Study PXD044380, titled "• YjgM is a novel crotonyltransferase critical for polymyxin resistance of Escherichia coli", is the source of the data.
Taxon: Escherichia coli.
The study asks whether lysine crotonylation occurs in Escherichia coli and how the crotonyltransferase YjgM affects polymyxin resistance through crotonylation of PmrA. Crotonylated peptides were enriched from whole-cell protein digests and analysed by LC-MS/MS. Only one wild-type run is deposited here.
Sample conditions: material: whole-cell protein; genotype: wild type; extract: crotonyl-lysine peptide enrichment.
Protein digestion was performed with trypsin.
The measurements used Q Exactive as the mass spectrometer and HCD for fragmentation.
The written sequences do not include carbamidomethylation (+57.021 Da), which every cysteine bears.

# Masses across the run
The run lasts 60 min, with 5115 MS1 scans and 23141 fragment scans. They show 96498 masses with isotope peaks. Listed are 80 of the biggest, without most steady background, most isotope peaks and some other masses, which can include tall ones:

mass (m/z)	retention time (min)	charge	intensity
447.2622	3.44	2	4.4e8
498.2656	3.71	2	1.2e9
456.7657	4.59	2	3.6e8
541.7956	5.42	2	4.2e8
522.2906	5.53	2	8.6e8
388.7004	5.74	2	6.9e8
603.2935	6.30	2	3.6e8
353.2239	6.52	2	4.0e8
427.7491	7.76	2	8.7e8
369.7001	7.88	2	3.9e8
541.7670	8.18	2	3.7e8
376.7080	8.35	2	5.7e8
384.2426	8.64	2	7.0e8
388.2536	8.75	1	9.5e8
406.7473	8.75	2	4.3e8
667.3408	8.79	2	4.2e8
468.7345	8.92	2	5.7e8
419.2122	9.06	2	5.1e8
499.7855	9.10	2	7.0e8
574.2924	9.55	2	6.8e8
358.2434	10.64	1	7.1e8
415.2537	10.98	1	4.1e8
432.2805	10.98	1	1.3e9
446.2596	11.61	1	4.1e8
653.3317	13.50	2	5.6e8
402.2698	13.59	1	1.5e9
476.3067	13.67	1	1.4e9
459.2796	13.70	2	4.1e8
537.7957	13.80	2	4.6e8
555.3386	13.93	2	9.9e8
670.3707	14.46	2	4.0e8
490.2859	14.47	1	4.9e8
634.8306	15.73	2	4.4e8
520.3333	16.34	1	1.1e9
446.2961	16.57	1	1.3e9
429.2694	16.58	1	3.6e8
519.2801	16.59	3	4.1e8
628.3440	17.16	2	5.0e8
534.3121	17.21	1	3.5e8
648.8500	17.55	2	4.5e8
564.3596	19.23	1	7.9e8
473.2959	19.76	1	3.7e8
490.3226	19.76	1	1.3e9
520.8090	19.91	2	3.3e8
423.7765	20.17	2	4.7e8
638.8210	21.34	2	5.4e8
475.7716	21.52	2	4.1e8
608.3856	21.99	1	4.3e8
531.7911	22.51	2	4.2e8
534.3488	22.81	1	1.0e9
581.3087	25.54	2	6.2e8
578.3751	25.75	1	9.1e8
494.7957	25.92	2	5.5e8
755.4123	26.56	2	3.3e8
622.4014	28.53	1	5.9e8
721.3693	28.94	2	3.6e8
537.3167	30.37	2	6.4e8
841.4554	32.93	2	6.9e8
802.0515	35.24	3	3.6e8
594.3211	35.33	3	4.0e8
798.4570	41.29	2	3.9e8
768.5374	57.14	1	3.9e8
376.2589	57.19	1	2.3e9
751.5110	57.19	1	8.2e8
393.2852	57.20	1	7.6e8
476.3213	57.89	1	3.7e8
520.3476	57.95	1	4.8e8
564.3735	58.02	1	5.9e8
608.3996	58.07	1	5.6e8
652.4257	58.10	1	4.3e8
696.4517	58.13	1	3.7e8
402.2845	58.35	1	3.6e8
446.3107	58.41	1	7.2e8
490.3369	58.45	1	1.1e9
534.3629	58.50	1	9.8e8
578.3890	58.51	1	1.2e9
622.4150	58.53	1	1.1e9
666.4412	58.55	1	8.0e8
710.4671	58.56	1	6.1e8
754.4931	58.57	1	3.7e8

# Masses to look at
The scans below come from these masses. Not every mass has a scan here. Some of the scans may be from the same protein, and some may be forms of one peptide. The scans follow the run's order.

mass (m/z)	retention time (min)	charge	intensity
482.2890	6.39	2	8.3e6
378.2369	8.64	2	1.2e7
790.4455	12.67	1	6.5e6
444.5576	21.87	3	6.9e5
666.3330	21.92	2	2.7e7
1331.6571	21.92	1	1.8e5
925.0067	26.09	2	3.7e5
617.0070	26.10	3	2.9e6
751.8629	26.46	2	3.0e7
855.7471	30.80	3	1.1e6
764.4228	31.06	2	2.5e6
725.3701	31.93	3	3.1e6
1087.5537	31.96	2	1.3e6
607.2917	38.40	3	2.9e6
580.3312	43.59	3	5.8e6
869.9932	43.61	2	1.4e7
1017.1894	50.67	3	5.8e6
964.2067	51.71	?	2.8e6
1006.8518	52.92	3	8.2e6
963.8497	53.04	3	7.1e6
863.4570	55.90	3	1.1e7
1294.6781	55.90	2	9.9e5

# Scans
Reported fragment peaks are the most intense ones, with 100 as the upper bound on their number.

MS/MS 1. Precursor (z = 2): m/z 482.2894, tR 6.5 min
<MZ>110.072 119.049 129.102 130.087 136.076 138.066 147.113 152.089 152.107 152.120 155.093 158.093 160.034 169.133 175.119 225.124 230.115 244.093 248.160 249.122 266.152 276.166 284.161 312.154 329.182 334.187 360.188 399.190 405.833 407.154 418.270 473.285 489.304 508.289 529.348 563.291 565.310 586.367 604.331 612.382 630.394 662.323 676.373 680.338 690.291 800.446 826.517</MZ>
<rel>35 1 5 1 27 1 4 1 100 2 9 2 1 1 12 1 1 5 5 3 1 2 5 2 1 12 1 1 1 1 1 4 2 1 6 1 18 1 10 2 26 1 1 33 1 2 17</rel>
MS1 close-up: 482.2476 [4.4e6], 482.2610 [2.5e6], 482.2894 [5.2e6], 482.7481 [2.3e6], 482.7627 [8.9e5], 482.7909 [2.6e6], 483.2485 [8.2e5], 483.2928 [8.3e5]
Ranked matches:
#1 HK[+68.0262]TGALIR	almost certain, 99%
From: Farnesyl diphosphate synthase (ispA, P22939)
Matched peaks: y1 (175.119) | y5 (529.348) | y6 (630.394) | y7 (826.517) | b2 (334.187) | b5 (563.291) | b6 (676.373) | y1-NH3 (158.093) | y6-H2O (612.382) | precursor-H2O(2+) (473.285) | int. TGA (230.115) | H immonium (110.072)

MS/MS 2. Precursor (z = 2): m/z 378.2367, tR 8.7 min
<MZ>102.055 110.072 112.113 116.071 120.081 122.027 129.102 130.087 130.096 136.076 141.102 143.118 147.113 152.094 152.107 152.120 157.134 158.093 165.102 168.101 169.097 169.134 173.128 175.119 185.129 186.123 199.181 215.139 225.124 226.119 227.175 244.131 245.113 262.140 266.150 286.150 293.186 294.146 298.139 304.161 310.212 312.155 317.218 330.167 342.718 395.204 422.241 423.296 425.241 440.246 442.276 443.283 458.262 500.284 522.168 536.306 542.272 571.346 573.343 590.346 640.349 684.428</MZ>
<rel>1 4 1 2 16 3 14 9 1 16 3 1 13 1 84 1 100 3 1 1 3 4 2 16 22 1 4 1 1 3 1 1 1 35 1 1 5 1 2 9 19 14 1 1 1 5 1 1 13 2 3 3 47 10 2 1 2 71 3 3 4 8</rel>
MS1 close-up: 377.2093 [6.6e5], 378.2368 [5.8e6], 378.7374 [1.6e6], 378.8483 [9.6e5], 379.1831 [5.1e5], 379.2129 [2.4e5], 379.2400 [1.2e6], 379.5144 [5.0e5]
Ranked matches: unknown

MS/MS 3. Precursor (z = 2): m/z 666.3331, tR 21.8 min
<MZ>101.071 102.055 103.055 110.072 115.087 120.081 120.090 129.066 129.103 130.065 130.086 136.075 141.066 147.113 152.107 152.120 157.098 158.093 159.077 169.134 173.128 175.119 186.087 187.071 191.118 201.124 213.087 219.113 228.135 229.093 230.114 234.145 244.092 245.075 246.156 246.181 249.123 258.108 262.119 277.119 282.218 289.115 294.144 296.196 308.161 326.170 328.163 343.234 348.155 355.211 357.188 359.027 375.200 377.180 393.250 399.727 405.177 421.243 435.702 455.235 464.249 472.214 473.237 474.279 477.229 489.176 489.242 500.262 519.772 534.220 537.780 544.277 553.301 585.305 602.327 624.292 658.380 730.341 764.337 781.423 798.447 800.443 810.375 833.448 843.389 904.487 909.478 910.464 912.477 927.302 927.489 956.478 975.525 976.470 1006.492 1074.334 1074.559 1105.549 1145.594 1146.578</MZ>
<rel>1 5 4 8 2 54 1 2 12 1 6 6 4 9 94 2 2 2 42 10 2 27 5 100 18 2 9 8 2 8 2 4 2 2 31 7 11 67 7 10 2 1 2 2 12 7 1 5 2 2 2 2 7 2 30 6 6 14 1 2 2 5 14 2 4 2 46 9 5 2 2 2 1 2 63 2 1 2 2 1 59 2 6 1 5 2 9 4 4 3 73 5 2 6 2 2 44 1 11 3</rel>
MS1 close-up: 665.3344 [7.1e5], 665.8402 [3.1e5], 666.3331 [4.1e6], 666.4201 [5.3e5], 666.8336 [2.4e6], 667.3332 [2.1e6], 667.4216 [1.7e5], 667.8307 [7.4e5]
Ranked matches:
#1 DAAFEK[+68.0262]INEAR	almost certain, 99%
From: Outer membrane protein TolC (tolC, P02930)
Matched peaks: y1 (175.119) | y2 (246.156) | y3 (375.200) | y4 (489.242) | y5 (602.327) | y6 (798.447) | y6(2+) (399.727) | y7 (927.489) | y7(2+) (464.249) | y8 (1074.559) | y8(2+) (537.780) | y9 (1145.594) | b2 (187.071) | b3 (258.108) | b4 (405.177) | b5 (534.220) | b6 (730.341) | y1-NH3 (158.093) | y3-H2O (357.188) | y4-NH3 (472.214) | y5-NH3 (585.305) | y6-NH3 (781.423) | y7-H2O (909.478) | y7-NH3 (910.464) | a2 (159.077) | a3 (230.114) | a4 (377.180) | int. AF-CO (191.118) | int. AF (219.113) | int. IN (228.135) | int. NE (244.092) | int. FE-CO (249.123) | int. FE (277.119) | int. EK[+68.0262]-H2O (308.161) | int. EK[+68.0262] (326.170) | int. AFE (348.155) | int. FEK[+68.0262] (473.237) | int. AFEK[+68.0262] (544.277) | int. EK[+68.0262]IN (553.301) | E immonium (102.055) | F immonium (120.081)

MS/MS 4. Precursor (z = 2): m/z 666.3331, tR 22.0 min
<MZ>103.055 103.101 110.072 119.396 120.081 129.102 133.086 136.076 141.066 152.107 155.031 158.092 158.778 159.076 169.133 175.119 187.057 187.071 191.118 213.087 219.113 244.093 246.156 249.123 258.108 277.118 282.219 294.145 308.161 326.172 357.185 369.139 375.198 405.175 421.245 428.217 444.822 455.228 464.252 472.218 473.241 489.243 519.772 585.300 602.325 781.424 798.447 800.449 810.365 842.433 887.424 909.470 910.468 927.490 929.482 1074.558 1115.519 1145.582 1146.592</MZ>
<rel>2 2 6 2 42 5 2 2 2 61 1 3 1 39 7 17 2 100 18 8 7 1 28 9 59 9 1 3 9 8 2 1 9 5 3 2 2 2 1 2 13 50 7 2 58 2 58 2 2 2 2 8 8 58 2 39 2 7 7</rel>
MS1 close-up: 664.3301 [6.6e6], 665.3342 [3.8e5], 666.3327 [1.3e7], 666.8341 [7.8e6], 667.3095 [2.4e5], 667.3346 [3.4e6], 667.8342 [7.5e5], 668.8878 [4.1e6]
Same precursor as scan 3 and at about the same time. Shared peaks include that scan's y2, y3, y4, y5, y6, y7, y7(2+) and y8.
Ranked matches:
#1 DAAFEK[+68.0262]INEAR	almost certain, 99%
From: Outer membrane protein TolC (tolC, P02930)
Matched peaks: y1 (175.119) | y2 (246.156) | y3 (375.198) | y4 (489.243) | y5 (602.325) | y6 (798.447) | y7 (927.490) | y7(2+) (464.252) | y8 (1074.558) | b2 (187.071) | b3 (258.108) | b4 (405.175) | y1-NH3 (158.092) | y3-H2O (357.185) | y4-NH3 (472.218) | y5-NH3 (585.300) | y6-NH3 (781.424) | y7-H2O (909.470) | y7-NH3 (910.468) | a2 (159.076) | int. AF-CO (191.118) | int. AF (219.113) | int. NE (244.093) | int. FE-CO (249.123) | int. FE (277.118) | int. EK[+68.0262]-H2O (308.161) | int. EK[+68.0262] (326.172) | int. INEA (428.217) | int. FEK[+68.0262]-H2O (455.228) | int. FEK[+68.0262] (473.241) | F immonium (120.081)

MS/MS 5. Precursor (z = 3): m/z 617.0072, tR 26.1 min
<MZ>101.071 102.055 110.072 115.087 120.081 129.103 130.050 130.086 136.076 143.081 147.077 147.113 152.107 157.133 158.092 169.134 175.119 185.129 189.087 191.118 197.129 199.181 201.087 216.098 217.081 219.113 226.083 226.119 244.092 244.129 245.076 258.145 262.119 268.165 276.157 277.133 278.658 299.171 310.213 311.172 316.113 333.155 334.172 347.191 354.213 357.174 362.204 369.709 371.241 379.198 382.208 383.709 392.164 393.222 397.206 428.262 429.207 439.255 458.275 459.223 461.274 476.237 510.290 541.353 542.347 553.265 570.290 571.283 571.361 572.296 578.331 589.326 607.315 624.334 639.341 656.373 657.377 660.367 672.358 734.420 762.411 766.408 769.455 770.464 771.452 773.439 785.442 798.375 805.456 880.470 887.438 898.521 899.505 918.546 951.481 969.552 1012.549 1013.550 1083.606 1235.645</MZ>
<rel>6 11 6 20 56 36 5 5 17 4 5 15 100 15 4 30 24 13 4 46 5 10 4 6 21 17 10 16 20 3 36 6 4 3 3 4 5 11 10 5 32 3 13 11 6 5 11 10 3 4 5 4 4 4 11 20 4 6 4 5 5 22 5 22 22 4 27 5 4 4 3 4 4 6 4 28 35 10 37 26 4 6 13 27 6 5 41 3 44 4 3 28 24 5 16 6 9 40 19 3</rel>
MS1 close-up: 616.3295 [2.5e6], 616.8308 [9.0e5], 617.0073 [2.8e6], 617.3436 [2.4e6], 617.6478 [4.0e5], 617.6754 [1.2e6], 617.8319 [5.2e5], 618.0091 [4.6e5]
Ranked matches:
#1 TDKPQPVNALLK[+68.0262]EAEK	almost certain, 99%
From: Outer membrane protein TolC (tolC, P02930)
Matched peaks: y1 (147.113) | y2 (276.157) | y3 (347.191) | y4 (476.237) | y5 (672.358) | y6 (785.442) | y6(2+) (393.222) | y7 (898.521) | y8 (969.552) | y9 (1083.606) | b2 (217.081) | b5 (570.290) | b6(2+) (334.172) | b7 (766.408) | b7(2+) (383.709) | b8 (880.470) | b9 (951.481) | b11(2+) (589.326) | y1-H2O (129.103) | y1-NH3 (130.086) | y2-H2O (258.145) | b5-NH3 (553.265) | b5-NH3(2+) (277.133) | a2 (189.087) | int. NAL (299.171) | int. PVN (311.172) | int. KPQ (354.213) | int. K[+68.0262]EA-H2O (379.198) | int. PVNA (382.208) | int. K[+68.0262]EA (397.206) | int. LK[+68.0262]E (439.255) | int. LK[+68.0262]EA (510.290) | int. PQPVNA (607.315) | Q immonium (101.071) | E immonium (102.055)

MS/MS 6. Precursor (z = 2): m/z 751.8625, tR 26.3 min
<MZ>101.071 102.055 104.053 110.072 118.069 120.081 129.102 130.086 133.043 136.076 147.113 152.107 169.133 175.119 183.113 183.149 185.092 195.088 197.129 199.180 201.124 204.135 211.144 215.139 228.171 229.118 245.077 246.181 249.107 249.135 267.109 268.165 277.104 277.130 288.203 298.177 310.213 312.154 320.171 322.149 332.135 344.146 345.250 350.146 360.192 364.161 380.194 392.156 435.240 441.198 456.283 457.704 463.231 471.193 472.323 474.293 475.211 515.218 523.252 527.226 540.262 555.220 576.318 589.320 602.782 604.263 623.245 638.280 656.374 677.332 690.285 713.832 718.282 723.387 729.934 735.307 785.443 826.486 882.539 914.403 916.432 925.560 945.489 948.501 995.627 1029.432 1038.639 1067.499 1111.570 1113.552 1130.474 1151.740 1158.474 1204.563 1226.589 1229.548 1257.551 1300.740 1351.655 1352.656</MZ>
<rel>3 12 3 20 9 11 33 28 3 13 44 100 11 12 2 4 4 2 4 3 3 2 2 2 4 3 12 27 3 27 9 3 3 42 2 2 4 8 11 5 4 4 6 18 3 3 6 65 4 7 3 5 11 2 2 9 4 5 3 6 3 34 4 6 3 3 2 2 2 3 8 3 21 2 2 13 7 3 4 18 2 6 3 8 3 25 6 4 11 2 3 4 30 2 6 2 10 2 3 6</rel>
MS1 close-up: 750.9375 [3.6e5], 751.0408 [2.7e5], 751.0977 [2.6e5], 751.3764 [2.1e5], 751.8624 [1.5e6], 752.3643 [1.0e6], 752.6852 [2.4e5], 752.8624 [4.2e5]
Ranked matches: not identified

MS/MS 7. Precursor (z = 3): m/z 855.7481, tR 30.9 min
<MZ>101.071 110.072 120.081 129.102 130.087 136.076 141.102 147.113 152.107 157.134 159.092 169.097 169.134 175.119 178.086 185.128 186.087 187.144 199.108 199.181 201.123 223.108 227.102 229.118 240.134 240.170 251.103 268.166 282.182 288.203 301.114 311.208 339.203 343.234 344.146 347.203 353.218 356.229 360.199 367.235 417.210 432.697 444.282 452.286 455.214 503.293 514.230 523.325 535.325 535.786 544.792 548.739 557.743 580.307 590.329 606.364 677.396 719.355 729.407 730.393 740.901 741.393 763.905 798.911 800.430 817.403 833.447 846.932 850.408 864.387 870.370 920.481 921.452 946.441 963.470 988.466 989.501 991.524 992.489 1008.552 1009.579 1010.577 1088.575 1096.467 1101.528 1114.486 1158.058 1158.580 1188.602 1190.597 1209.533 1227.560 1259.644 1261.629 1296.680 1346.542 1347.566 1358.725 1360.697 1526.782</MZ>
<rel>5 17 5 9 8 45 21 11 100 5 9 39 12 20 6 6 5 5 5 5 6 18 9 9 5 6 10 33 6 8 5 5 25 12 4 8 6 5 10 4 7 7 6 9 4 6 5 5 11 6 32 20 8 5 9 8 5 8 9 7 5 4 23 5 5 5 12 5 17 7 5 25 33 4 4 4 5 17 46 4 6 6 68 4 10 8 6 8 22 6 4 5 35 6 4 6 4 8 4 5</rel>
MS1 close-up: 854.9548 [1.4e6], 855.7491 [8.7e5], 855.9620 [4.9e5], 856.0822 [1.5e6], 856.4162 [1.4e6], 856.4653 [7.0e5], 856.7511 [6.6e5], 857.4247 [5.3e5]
Ranked matches:
#1 YSPELDSHGQYSLPASGK[+68.0262]YELR	highly likely, 90%
From: Inhibitor of g-type lysozyme (pliG, P76002)
Matched peaks: y1 (175.119) | y2 (288.203) | y4 (580.307) | y6 (833.447) | y7 (920.481) | y8 (991.524) | y9 (1088.575) | y9(2+) (544.792) | y17(2+) (988.466) | y20(2+) (1158.058) | b2 (251.103) | b10 (1114.486) | b10(2+) (557.743) | y9-H2O(2+) (535.786) | b10-H2O (1096.467) | b10-H2O(2+) (548.739) | b12-H2O (1346.542) | b12-NH3 (1347.566) | a2 (223.108) | int. LPA (282.182) | int. GK[+68.0262]Y (417.210) | int. PELD (455.214) | Q immonium (101.071) | H immonium (110.072) | Y immonium (136.076)

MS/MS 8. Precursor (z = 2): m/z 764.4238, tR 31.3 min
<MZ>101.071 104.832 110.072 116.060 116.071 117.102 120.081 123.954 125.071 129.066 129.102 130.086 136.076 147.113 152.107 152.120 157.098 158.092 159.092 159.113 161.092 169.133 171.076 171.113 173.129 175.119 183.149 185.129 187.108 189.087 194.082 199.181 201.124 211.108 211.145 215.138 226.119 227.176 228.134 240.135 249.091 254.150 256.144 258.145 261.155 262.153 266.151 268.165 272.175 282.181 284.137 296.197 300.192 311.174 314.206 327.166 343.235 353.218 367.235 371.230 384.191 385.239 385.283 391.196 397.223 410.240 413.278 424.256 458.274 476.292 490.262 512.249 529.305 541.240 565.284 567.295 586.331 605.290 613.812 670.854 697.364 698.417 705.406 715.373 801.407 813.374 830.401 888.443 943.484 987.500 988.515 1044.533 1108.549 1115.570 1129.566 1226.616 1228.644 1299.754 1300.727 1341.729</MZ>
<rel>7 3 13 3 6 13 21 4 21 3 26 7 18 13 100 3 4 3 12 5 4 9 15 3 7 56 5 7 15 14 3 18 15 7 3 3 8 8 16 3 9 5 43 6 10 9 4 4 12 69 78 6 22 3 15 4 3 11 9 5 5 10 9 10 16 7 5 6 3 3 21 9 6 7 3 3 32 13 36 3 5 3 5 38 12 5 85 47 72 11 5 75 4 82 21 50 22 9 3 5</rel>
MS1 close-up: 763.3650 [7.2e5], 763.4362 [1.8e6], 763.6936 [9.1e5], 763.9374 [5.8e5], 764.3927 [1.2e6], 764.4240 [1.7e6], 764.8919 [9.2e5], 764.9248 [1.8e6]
Ranked matches:
#1 VSLIAGVSK[+68.0262]DVTDR	almost certain, 99%
From: Alanine--tRNA ligase (alaS, P00957)
Matched peaks: y1 (175.119) | y3 (391.196) | y4 (490.262) | y5 (605.290) | y6 (801.407) | y7 (888.443) | y9 (1044.533) | y10 (1115.570) | y11 (1228.644) | y12 (1341.729) | b2 (187.108) | b3 (300.192) | b4 (413.278) | y1-NH3 (158.092) | b3-H2O (282.181) | a2 (159.113) | a4 (385.283) | int. AGV (228.134) | int. SLI-H2O (296.197) | int. SLI (314.206)

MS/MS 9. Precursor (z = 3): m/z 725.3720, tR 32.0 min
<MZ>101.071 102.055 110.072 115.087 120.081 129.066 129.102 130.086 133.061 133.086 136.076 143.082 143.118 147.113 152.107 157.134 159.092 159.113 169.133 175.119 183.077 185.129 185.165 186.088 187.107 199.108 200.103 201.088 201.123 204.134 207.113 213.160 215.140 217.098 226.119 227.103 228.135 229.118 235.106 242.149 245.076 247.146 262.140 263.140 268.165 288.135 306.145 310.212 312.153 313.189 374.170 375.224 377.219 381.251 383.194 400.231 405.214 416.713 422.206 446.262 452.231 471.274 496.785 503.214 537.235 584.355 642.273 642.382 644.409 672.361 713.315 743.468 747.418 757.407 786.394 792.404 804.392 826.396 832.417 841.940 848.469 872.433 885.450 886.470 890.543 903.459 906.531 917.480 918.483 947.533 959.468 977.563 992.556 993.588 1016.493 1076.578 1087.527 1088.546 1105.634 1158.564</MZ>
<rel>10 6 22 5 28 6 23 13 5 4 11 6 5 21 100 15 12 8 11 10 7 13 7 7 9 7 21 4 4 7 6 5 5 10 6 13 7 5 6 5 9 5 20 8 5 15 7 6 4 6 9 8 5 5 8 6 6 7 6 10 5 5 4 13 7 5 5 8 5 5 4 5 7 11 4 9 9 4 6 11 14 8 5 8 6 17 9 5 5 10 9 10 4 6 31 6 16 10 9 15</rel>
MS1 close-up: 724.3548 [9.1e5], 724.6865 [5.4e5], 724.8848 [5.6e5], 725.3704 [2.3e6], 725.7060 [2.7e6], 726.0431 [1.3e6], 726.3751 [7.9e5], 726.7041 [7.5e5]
Ranked matches:
#1 FSAVLEQGAIAAGSDDK[+68.0262]AIDK	almost certain, 99%
From: Putative NAD(P)H nitroreductase YdjA (ydjA, P0ACY2)
Matched peaks: y1 (147.113) | y2 (262.140) | y3 (375.224) | y4 (446.262) | y5 (642.382) | y6 (757.407) | y7 (872.433) | y8 (959.468) | y9 (1016.493) | y10 (1087.527) | y11 (1158.564) | y17(2+) (885.450) | b2 (235.106) | b3 (306.145) | b4 (405.214) | b8 (832.417) | b9 (903.459) | y1-H2O (129.102) | y1-NH3 (130.086) | b2-H2O (217.098) | b3-H2O (288.135) | a2 (207.113) | a4 (377.219) | int. AAG (200.103) | int. GAI (242.149) | int. GAIA (313.189) | int. K[+68.0262]AI (381.251) | int. DK[+68.0262]A (383.194) | Q immonium (101.071) | E immonium (102.055) | F immonium (120.081)

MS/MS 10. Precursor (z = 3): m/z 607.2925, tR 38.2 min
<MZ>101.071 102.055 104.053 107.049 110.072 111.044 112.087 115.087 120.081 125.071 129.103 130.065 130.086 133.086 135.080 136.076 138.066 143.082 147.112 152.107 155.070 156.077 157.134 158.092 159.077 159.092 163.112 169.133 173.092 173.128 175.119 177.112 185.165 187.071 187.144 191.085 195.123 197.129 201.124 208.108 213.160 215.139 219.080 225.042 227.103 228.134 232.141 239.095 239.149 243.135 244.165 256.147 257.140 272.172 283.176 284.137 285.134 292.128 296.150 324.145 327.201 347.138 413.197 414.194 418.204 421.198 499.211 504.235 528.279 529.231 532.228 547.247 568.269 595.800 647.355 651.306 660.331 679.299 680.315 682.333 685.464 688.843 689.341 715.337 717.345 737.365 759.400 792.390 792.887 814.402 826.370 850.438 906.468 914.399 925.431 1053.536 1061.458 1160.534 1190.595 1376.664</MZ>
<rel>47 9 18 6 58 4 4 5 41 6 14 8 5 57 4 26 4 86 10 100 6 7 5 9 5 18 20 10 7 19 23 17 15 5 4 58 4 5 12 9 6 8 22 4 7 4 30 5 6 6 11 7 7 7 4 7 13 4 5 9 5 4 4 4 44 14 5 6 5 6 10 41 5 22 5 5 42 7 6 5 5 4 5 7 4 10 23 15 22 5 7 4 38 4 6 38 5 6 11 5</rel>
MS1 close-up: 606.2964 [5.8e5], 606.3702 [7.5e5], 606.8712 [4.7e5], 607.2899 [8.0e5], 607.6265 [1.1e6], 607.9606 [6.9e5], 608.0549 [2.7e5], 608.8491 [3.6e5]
Ranked matches:
#1 SMQPWHFFVIEGEGR	almost certain, 99%
From: Putative NAD(P)H nitroreductase YdjA (ydjA, P0ACY2)
Matched peaks: y1 (175.119) | y2 (232.141) | y4 (418.204) | y5 (547.247) | y6 (660.331) | y7 (759.400) | y8 (906.468) | y9 (1053.536) | y10 (1190.595) | y10(2+) (595.800) | y11 (1376.664) | y11(2+) (688.843) | y12(2+) (737.365) | b2 (219.080) | b3 (347.138) | b7 (914.399) | b8 (1061.458) | b9 (1160.534) | y1-NH3 (158.092) | y5-H2O (529.231) | y13-H2O(2+) (792.390) | y13-NH3(2+) (792.887) | a2 (191.085) | int. EG-CO (159.077) | int. VI-CO (185.165) | int. EG (187.071) | int. VI (213.160) | int. IE-CO (215.139) | int. IE (243.135) | int. HF-CO (257.140) | int. PW (284.137) | int. HF (285.134) | int. WH-CO (296.150) | int. WH (324.145) | int. PWH (421.198) | int. PWHF (568.269) | int. PWHFF (715.337) | int. PWHFFV (814.402) | Q immonium (101.071) | E immonium (102.055) | M immonium (104.053) | H immonium (110.072) | R-NH3 immonium (112.087) | F immonium (120.081) | W immonium (159.092) | y11(2+) isotope (689.341)

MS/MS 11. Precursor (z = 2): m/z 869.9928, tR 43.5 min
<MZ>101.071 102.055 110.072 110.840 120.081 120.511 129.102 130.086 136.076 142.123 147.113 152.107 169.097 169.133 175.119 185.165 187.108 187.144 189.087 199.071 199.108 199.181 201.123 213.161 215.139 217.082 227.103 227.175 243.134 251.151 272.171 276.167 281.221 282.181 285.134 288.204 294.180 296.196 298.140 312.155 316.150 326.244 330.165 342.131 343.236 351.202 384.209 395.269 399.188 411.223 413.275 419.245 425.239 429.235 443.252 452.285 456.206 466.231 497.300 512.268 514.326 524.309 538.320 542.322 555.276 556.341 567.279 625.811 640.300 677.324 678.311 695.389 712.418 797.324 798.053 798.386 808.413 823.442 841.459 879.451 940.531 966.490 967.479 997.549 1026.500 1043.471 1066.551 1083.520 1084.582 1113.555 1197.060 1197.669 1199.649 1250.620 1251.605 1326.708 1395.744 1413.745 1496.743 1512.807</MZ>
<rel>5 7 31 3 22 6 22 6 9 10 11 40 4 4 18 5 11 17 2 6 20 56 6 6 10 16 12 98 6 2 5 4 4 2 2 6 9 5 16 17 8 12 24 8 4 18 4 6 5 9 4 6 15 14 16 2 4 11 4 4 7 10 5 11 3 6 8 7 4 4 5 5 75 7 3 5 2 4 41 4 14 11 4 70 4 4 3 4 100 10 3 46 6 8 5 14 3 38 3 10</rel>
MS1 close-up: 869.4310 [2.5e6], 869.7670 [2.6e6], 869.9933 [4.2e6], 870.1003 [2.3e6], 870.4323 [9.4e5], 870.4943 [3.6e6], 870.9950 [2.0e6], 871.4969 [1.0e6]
Ranked matches:
#1 LLVSELSGVEPK[+68.0262]MLR	almost certain, 99%
From: Alanine--tRNA ligase (alaS, P00957)
Matched peaks: y1 (175.119) | y2 (288.204) | y3 (419.245) | y5 (712.418) | y6 (841.459) | y7 (940.531) | y8 (997.549) | y9 (1084.582) | y10 (1197.669) | y11 (1326.708) | y12 (1413.745) | y13 (1512.807) | b2 (227.175) | b3 (326.244) | b4 (413.275) | b5 (542.322) | y5-NH3 (695.389) | y6-H2O (823.442) | b4-H2O (395.269) | b5-H2O (524.309) | a2 (199.181) | a5 (514.326) | int. VS-H2O (169.097) | int. LV-CO (185.165) | int. VS (187.108) | int. SE-CO (189.087) | int. SE-H2O (199.071) | int. EP-CO (199.108) | int. LS (201.123) | int. LV (213.161) | int. EL-CO (215.139) | int. SE (217.082) | int. EP (227.103) | int. EL (243.134) | int. PK[+68.0262] (294.180) | int. VSE-H2O (298.140) | int. SEL-H2O (312.155) | int. VSE (316.150) | int. SEL (330.165) | int. LVSE (429.235) | E immonium (102.055)

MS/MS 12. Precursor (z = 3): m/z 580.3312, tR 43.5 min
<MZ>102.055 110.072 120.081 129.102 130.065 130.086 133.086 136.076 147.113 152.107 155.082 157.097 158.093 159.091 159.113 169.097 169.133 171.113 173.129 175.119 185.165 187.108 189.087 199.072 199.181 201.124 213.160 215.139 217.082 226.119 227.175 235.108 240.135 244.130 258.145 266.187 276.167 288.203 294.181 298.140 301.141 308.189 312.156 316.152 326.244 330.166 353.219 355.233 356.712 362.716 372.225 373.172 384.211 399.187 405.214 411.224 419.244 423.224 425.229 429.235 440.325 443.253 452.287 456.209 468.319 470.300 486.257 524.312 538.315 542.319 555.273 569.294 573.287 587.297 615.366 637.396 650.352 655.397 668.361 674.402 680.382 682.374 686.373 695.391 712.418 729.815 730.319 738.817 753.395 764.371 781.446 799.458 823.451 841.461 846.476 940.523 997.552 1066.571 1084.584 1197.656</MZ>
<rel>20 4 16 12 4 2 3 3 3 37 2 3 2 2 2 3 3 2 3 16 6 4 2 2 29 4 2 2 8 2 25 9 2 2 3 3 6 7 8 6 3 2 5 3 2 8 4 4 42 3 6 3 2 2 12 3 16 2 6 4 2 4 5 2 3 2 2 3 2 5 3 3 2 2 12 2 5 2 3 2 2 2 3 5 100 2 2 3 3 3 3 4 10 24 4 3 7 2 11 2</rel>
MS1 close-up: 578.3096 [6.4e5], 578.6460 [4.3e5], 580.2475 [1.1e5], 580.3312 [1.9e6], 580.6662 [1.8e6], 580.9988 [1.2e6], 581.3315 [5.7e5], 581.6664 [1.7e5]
Same neutral mass as scan 11, in a different charge state and at about the same time. Shared peaks include scan 11's y2, y3, y5, y6, y7, y8, y9 and y10.
Ranked matches:
#1 LLVSELSGVEPK[+68.0262]MLR	almost certain, 99%
From: Alanine--tRNA ligase (alaS, P00957)
Matched peaks: y1 (175.119) | y2 (288.203) | y3 (419.244) | y4 (615.366) | y4(2+) (308.189) | y5 (712.418) | y5(2+) (356.712) | y6 (841.461) | y7 (940.523) | y8 (997.552) | y9 (1084.584) | y10 (1197.656) | b2 (227.175) | b3 (326.244) | b5 (542.319) | b6 (655.397) | b8 (799.458) | y1-NH3 (158.093) | y5-NH3 (695.391) | y6-H2O (823.451) | y9-H2O (1066.571) | b5-H2O (524.312) | b6-H2O (637.396) | b8-H2O (781.446) | a2 (199.181) | int. GV-CO (129.102) | int. GV (157.097) | int. VS-CO (159.113) | int. VS-H2O (169.097) | int. LS-CO (173.129) | int. LV-CO (185.165) | int. VS (187.108) | int. SE-CO (189.087) | int. SE-H2O (199.072) | int. LS (201.124) | int. LV (213.160) | int. SE (217.082) | int. SGV-H2O (226.119) | int. LSG-H2O (240.135) | int. SGV (244.130) | int. LSG (258.145) | int. PK[+68.0262]-CO (266.187) | int. PK[+68.0262] (294.181) | int. VSE-H2O (298.140) | int. SEL-H2O (312.156) | int. VSE (316.152) | int. SEL (330.166) | int. SGVE (373.172) | int. EPK[+68.0262]-H2O (405.214) | int. EPK[+68.0262] (423.224) | int. LVSE (429.235) | E immonium (102.055)

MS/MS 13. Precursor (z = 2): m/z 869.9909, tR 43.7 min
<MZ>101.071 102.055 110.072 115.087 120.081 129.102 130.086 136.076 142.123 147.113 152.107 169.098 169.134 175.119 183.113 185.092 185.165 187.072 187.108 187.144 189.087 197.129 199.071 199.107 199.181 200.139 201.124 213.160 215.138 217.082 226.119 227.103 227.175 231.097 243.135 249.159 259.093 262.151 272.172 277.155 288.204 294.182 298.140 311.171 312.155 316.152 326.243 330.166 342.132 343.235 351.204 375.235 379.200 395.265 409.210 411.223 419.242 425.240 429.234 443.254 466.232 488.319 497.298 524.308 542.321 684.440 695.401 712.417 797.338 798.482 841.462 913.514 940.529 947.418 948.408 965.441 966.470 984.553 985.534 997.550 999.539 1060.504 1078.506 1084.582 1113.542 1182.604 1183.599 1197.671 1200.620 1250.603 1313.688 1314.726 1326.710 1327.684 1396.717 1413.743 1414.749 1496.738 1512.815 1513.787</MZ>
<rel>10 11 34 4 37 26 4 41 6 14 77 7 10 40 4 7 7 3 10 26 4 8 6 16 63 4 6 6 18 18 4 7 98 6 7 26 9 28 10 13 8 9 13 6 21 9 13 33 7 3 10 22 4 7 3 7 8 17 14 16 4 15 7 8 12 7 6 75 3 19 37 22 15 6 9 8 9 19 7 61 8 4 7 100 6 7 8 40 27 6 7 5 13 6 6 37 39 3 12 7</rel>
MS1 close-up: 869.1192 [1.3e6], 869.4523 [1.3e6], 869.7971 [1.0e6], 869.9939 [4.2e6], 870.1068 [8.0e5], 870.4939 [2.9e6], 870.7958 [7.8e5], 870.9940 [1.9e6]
Same precursor as scan 11 and at about the same time. Recurring here: that scan's y6, y7, y8, y9, y10, y11, y12 and y13.
Ranked matches:
#1 LLVSELSGVEPK[+68.0262]MLR	almost certain, 99%
From: Alanine--tRNA ligase (alaS, P00957)
Matched peaks: y1 (175.119) | y2 (288.204) | y3 (419.242) | y5 (712.417) | y6 (841.462) | y7 (940.529) | y8 (997.550) | y9 (1084.582) | y10 (1197.671) | y11 (1326.710) | y12 (1413.743) | y13 (1512.815) | b2 (227.175) | b3 (326.243) | b5 (542.321) | y12-NH3 (1396.717) | b4-H2O (395.265) | b5-H2O (524.308) | a2 (199.181) | int. VSE-H2O (298.140) | int. SEL-H2O (312.155) | int. VSE (316.152) | int. SEL (330.166) | int. LVSE (429.234) | E immonium (102.055) | y12 isotope (1414.749)

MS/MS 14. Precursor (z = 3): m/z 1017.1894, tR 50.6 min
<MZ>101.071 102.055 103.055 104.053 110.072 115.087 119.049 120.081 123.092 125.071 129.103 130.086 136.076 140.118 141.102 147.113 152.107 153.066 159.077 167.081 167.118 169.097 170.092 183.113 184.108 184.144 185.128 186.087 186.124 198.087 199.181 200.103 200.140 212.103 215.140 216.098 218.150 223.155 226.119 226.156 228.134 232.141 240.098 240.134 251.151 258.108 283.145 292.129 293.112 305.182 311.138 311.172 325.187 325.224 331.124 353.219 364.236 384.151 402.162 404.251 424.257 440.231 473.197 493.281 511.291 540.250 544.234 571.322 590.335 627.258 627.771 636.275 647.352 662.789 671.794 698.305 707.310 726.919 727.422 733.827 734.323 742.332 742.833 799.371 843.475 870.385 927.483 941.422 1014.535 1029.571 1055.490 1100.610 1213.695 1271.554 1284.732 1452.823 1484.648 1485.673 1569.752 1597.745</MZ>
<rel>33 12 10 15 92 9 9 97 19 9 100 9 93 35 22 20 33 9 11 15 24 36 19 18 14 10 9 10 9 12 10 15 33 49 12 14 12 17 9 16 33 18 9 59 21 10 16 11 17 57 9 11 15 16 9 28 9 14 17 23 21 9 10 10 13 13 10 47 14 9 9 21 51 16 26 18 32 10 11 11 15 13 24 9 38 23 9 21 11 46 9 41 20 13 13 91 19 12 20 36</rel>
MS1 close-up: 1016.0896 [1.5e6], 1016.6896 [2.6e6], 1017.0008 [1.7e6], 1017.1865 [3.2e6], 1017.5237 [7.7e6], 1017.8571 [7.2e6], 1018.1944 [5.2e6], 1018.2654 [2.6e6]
Ranked matches:
#1 GGGRPDMAQAGGTDAAALPAALASVK[+68.0262]GWVSAK	almost certain, 99%
From: Alanine--tRNA ligase (alaS, P00957)
Matched peaks: y1 (147.113) | y2 (218.150) | y3 (305.182) | y4 (404.251) | y5 (590.335) | y6 (647.352) | y7 (843.475) | y9 (1029.571) | y10 (1100.610) | y11 (1213.695) | y12 (1284.732) | y14 (1452.823) | y14(2+) (726.919) | b6 (540.250) | b8 (742.332) | b9 (870.385) | b10 (941.422) | b14 (1271.554) | b14(2+) (636.275) | b15(2+) (671.794) | b16(2+) (707.310) | b17 (1484.648) | b17(2+) (742.833) | b18 (1597.745) | b18(2+) (799.371) | y1-H2O (129.103) | y1-NH3 (130.086) | y2-H2O (200.140) | b14-NH3(2+) (627.771) | b15-H2O(2+) (662.789) | b16-H2O(2+) (698.305) | b17-H2O(2+) (733.827) | b17-NH3(2+) (734.323) | a18 (1569.752) | int. AGG (186.087) | int. GGT-H2O (198.087) | int. GGT (216.098) | int. PAA (240.134) | int. DAA (258.108) | int. GGTD (331.124) | int. VK[+68.0262]G (353.219) | int. PAALA (424.257) | int. K[+68.0262]GW (440.231) | int. PAALAS (511.291) | Q immonium (101.071) | M immonium (104.053) | y14(2+) isotope (727.422)

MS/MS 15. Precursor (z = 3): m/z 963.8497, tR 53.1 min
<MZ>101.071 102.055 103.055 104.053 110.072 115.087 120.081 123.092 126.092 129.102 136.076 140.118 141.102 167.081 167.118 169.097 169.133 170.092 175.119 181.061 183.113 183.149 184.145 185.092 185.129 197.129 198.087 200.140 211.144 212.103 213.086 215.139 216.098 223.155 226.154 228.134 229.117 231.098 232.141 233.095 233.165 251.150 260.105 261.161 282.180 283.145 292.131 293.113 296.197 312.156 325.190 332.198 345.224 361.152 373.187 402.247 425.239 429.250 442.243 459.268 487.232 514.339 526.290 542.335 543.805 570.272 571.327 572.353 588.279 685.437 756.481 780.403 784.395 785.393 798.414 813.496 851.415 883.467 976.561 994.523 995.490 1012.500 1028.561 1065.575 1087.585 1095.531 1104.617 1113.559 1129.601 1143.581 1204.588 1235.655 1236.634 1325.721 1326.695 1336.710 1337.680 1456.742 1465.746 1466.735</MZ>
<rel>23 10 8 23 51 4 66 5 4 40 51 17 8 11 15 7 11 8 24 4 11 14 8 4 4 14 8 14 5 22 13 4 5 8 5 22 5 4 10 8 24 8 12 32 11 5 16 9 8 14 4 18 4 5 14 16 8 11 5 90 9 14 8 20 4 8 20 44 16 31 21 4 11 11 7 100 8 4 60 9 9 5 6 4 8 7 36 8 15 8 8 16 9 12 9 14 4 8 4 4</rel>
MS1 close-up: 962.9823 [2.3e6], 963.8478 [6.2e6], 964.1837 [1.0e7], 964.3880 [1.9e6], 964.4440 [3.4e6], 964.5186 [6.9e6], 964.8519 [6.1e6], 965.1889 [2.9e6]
Ranked matches:
#1 FIAPLPFQNTPVVETMQYGALLGGK[+42.0106]R	highly likely, 90%
From: Farnesyl diphosphate synthase (ispA, P22939)
Matched peaks: y1 (175.119) | y2 (345.224) | y3 (402.247) | y4 (459.268) | y5 (572.353) | y6 (685.437) | y7 (756.481) | y8 (813.496) | y9 (976.561) | y10 (1104.617) | y11 (1235.655) | y12 (1336.710) | y13 (1465.746) | b2 (261.161) | b3 (332.198) | b4 (429.250) | b5 (542.335) | b9 (1028.561) | b10 (1129.601) | b12 (1325.721) | y4-NH3 (442.243) | y10-NH3 (1087.585) | a2 (233.165) | a5 (514.339) | int. AP-CO (141.102) | int. AP (169.097) | int. PV-CO (169.133) | int. PL-CO (183.149) | int. IA (185.129) | int. PV (197.129) | int. NT-H2O (198.087) | int. GK[+42.0106]-CO (200.140) | int. PL (211.144) | int. ET-H2O (213.086) | int. NT (216.098) | int. GK[+42.0106] (228.134) | int. VE (229.117) | int. ET (231.098) | int. TM (233.095) | int. MQ (260.105) | int. IAP (282.180) | int. QY (292.131) | int. PVV (296.197) | int. TMQ (361.152) | int. PFQ (373.187) | int. PVVE (425.239) | int. PFQN (487.232) | int. PVVET (526.290) | int. PFQNT (588.279) | Q immonium (101.071) | E immonium (102.055) | M immonium (104.053) | F immonium (120.081) | K(ac)-NH3 immonium (126.092) | Y immonium (136.076)

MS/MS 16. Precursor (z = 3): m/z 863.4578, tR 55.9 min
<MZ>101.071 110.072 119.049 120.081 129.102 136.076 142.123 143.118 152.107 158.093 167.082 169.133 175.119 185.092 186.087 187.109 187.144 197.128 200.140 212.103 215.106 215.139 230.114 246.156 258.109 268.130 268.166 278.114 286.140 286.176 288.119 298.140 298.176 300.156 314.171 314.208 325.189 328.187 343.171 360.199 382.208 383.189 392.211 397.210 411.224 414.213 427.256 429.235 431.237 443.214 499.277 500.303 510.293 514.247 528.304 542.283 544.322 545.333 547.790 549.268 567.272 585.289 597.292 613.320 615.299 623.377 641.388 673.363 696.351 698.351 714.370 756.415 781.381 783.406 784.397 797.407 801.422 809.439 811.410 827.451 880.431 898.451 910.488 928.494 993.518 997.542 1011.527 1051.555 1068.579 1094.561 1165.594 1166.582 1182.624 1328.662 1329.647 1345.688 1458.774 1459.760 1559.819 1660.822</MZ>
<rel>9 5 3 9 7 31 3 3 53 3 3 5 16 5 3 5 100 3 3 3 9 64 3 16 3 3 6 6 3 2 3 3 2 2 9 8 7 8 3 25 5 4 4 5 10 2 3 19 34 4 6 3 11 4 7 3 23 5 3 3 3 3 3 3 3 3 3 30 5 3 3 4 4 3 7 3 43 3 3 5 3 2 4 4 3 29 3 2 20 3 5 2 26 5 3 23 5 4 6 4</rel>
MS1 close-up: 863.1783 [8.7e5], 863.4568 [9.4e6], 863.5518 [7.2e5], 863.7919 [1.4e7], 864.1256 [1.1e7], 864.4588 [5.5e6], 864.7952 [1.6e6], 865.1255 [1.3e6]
Ranked matches:
#1 TIVDVLDATTTLYNAK[+68.0262]QELANAR	almost certain, 99%
From: Outer membrane protein TolC (tolC, P02930)
Matched peaks: y1 (175.119) | y2 (246.156) | y3 (360.199) | y4 (431.237) | y5 (544.322) | y6 (673.363) | y7 (801.422) | y8 (997.542) | y8(2+) (499.277) | y9 (1068.579) | y10 (1182.624) | y11 (1345.688) | y12 (1458.774) | y13 (1559.819) | b2 (215.139) | b3 (314.208) | b4 (429.235) | b5 (528.304) | b6 (641.388) | b7 (756.415) | b8 (827.451) | b9 (928.494) | y1-NH3 (158.093) | y3-NH3 (343.171) | y4-NH3 (414.213) | y7-H2O (783.406) | y7-NH3 (784.397) | y7-H2O(2+) (392.211) | y9-NH3 (1051.555) | y10-NH3 (1165.594) | y11-NH3 (1328.662) | b2-H2O (197.128) | b4-H2O (411.224) | b5-H2O (510.293) | b6-H2O (623.377) | b8-H2O (809.439) | b9-H2O (910.488) | b10-H2O (1011.527) | a2 (187.144) | int. NA (186.087) | int. QE-CO (230.114) | int. QE (258.109) | int. AK[+68.0262] (268.166) | int. YN (278.114) | int. DAT (288.119) | int. LDA (300.156) | int. VDV (314.171) | int. K[+68.0262]Q (325.189) | int. IVD (328.187) | int. NAK[+68.0262] (382.208) | int. IVDV (427.256) | int. DVLD (443.214) | Q immonium (101.071) | Y immonium (136.076)

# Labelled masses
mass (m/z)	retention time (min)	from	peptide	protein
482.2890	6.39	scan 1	HK[+68.0262]TGALIR	ispA
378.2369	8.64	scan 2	not assigned	-
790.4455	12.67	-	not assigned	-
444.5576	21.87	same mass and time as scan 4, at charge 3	DAAFEK[+68.0262]INEAR	tolC
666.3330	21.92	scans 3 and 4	DAAFEK[+68.0262]INEAR	tolC
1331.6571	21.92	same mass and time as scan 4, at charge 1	DAAFEK[+68.0262]INEAR	tolC
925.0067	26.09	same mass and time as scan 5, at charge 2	TDKPQPVNALLK[+68.0262]EAEK	tolC
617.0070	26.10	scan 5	TDKPQPVNALLK[+68.0262]EAEK	tolC
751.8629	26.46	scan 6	not assigned	-
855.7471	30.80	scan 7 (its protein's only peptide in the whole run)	YSPELDSHGQYSLPASGK[+68.0262]YELR	pliG (rests on one peptide)
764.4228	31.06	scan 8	VSLIAGVSK[+68.0262]DVTDR	alaS
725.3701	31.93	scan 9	FSAVLEQGAIAAGSDDK[+68.0262]AIDK	ydjA
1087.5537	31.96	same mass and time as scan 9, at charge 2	FSAVLEQGAIAAGSDDK[+68.0262]AIDK	ydjA
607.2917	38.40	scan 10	SMQPWHFFVIEGEGR	ydjA
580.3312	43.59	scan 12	LLVSELSGVEPK[+68.0262]MLR	alaS
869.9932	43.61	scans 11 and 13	LLVSELSGVEPK[+68.0262]MLR	alaS
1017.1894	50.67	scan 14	GGGRPDMAQAGGTDAAALPAALASVK[+68.0262]GWVSAK	alaS
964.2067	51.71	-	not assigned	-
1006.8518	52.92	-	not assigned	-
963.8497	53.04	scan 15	FIAPLPFQNTPVVETMQYGALLGGK[+42.0106]R	ispA
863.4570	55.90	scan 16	TIVDVLDATTTLYNAK[+68.0262]QELANAR	tolC
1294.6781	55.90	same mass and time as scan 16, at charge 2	TIVDVLDATTTLYNAK[+68.0262]QELANAR	tolC

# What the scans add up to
- Scans 1 and 15: 2 peptides of Farnesyl diphosphate synthase (ispA, P22939). These scans cover residues 21-46 and 180-187 of its 299 residues.
- Scans 3, 4, 5 and 16: 3 peptides of Outer membrane protein TolC (tolC, P02930). These scans cover residues 47-57, 225-240 and 390-412 of its 493 residues.
- Scans 8, 11, 12, 13 and 14: 3 peptides of Alanine--tRNA ligase (alaS, P00957). These scans cover residues 773-787, 812-825 and 843-874 of its 876 residues.
- Scans 9 and 10: 2 peptides of Putative NAD(P)H nitroreductase YdjA (ydjA, P0ACY2). These scans cover residues 41-55 and 58-78 of its 183 residues.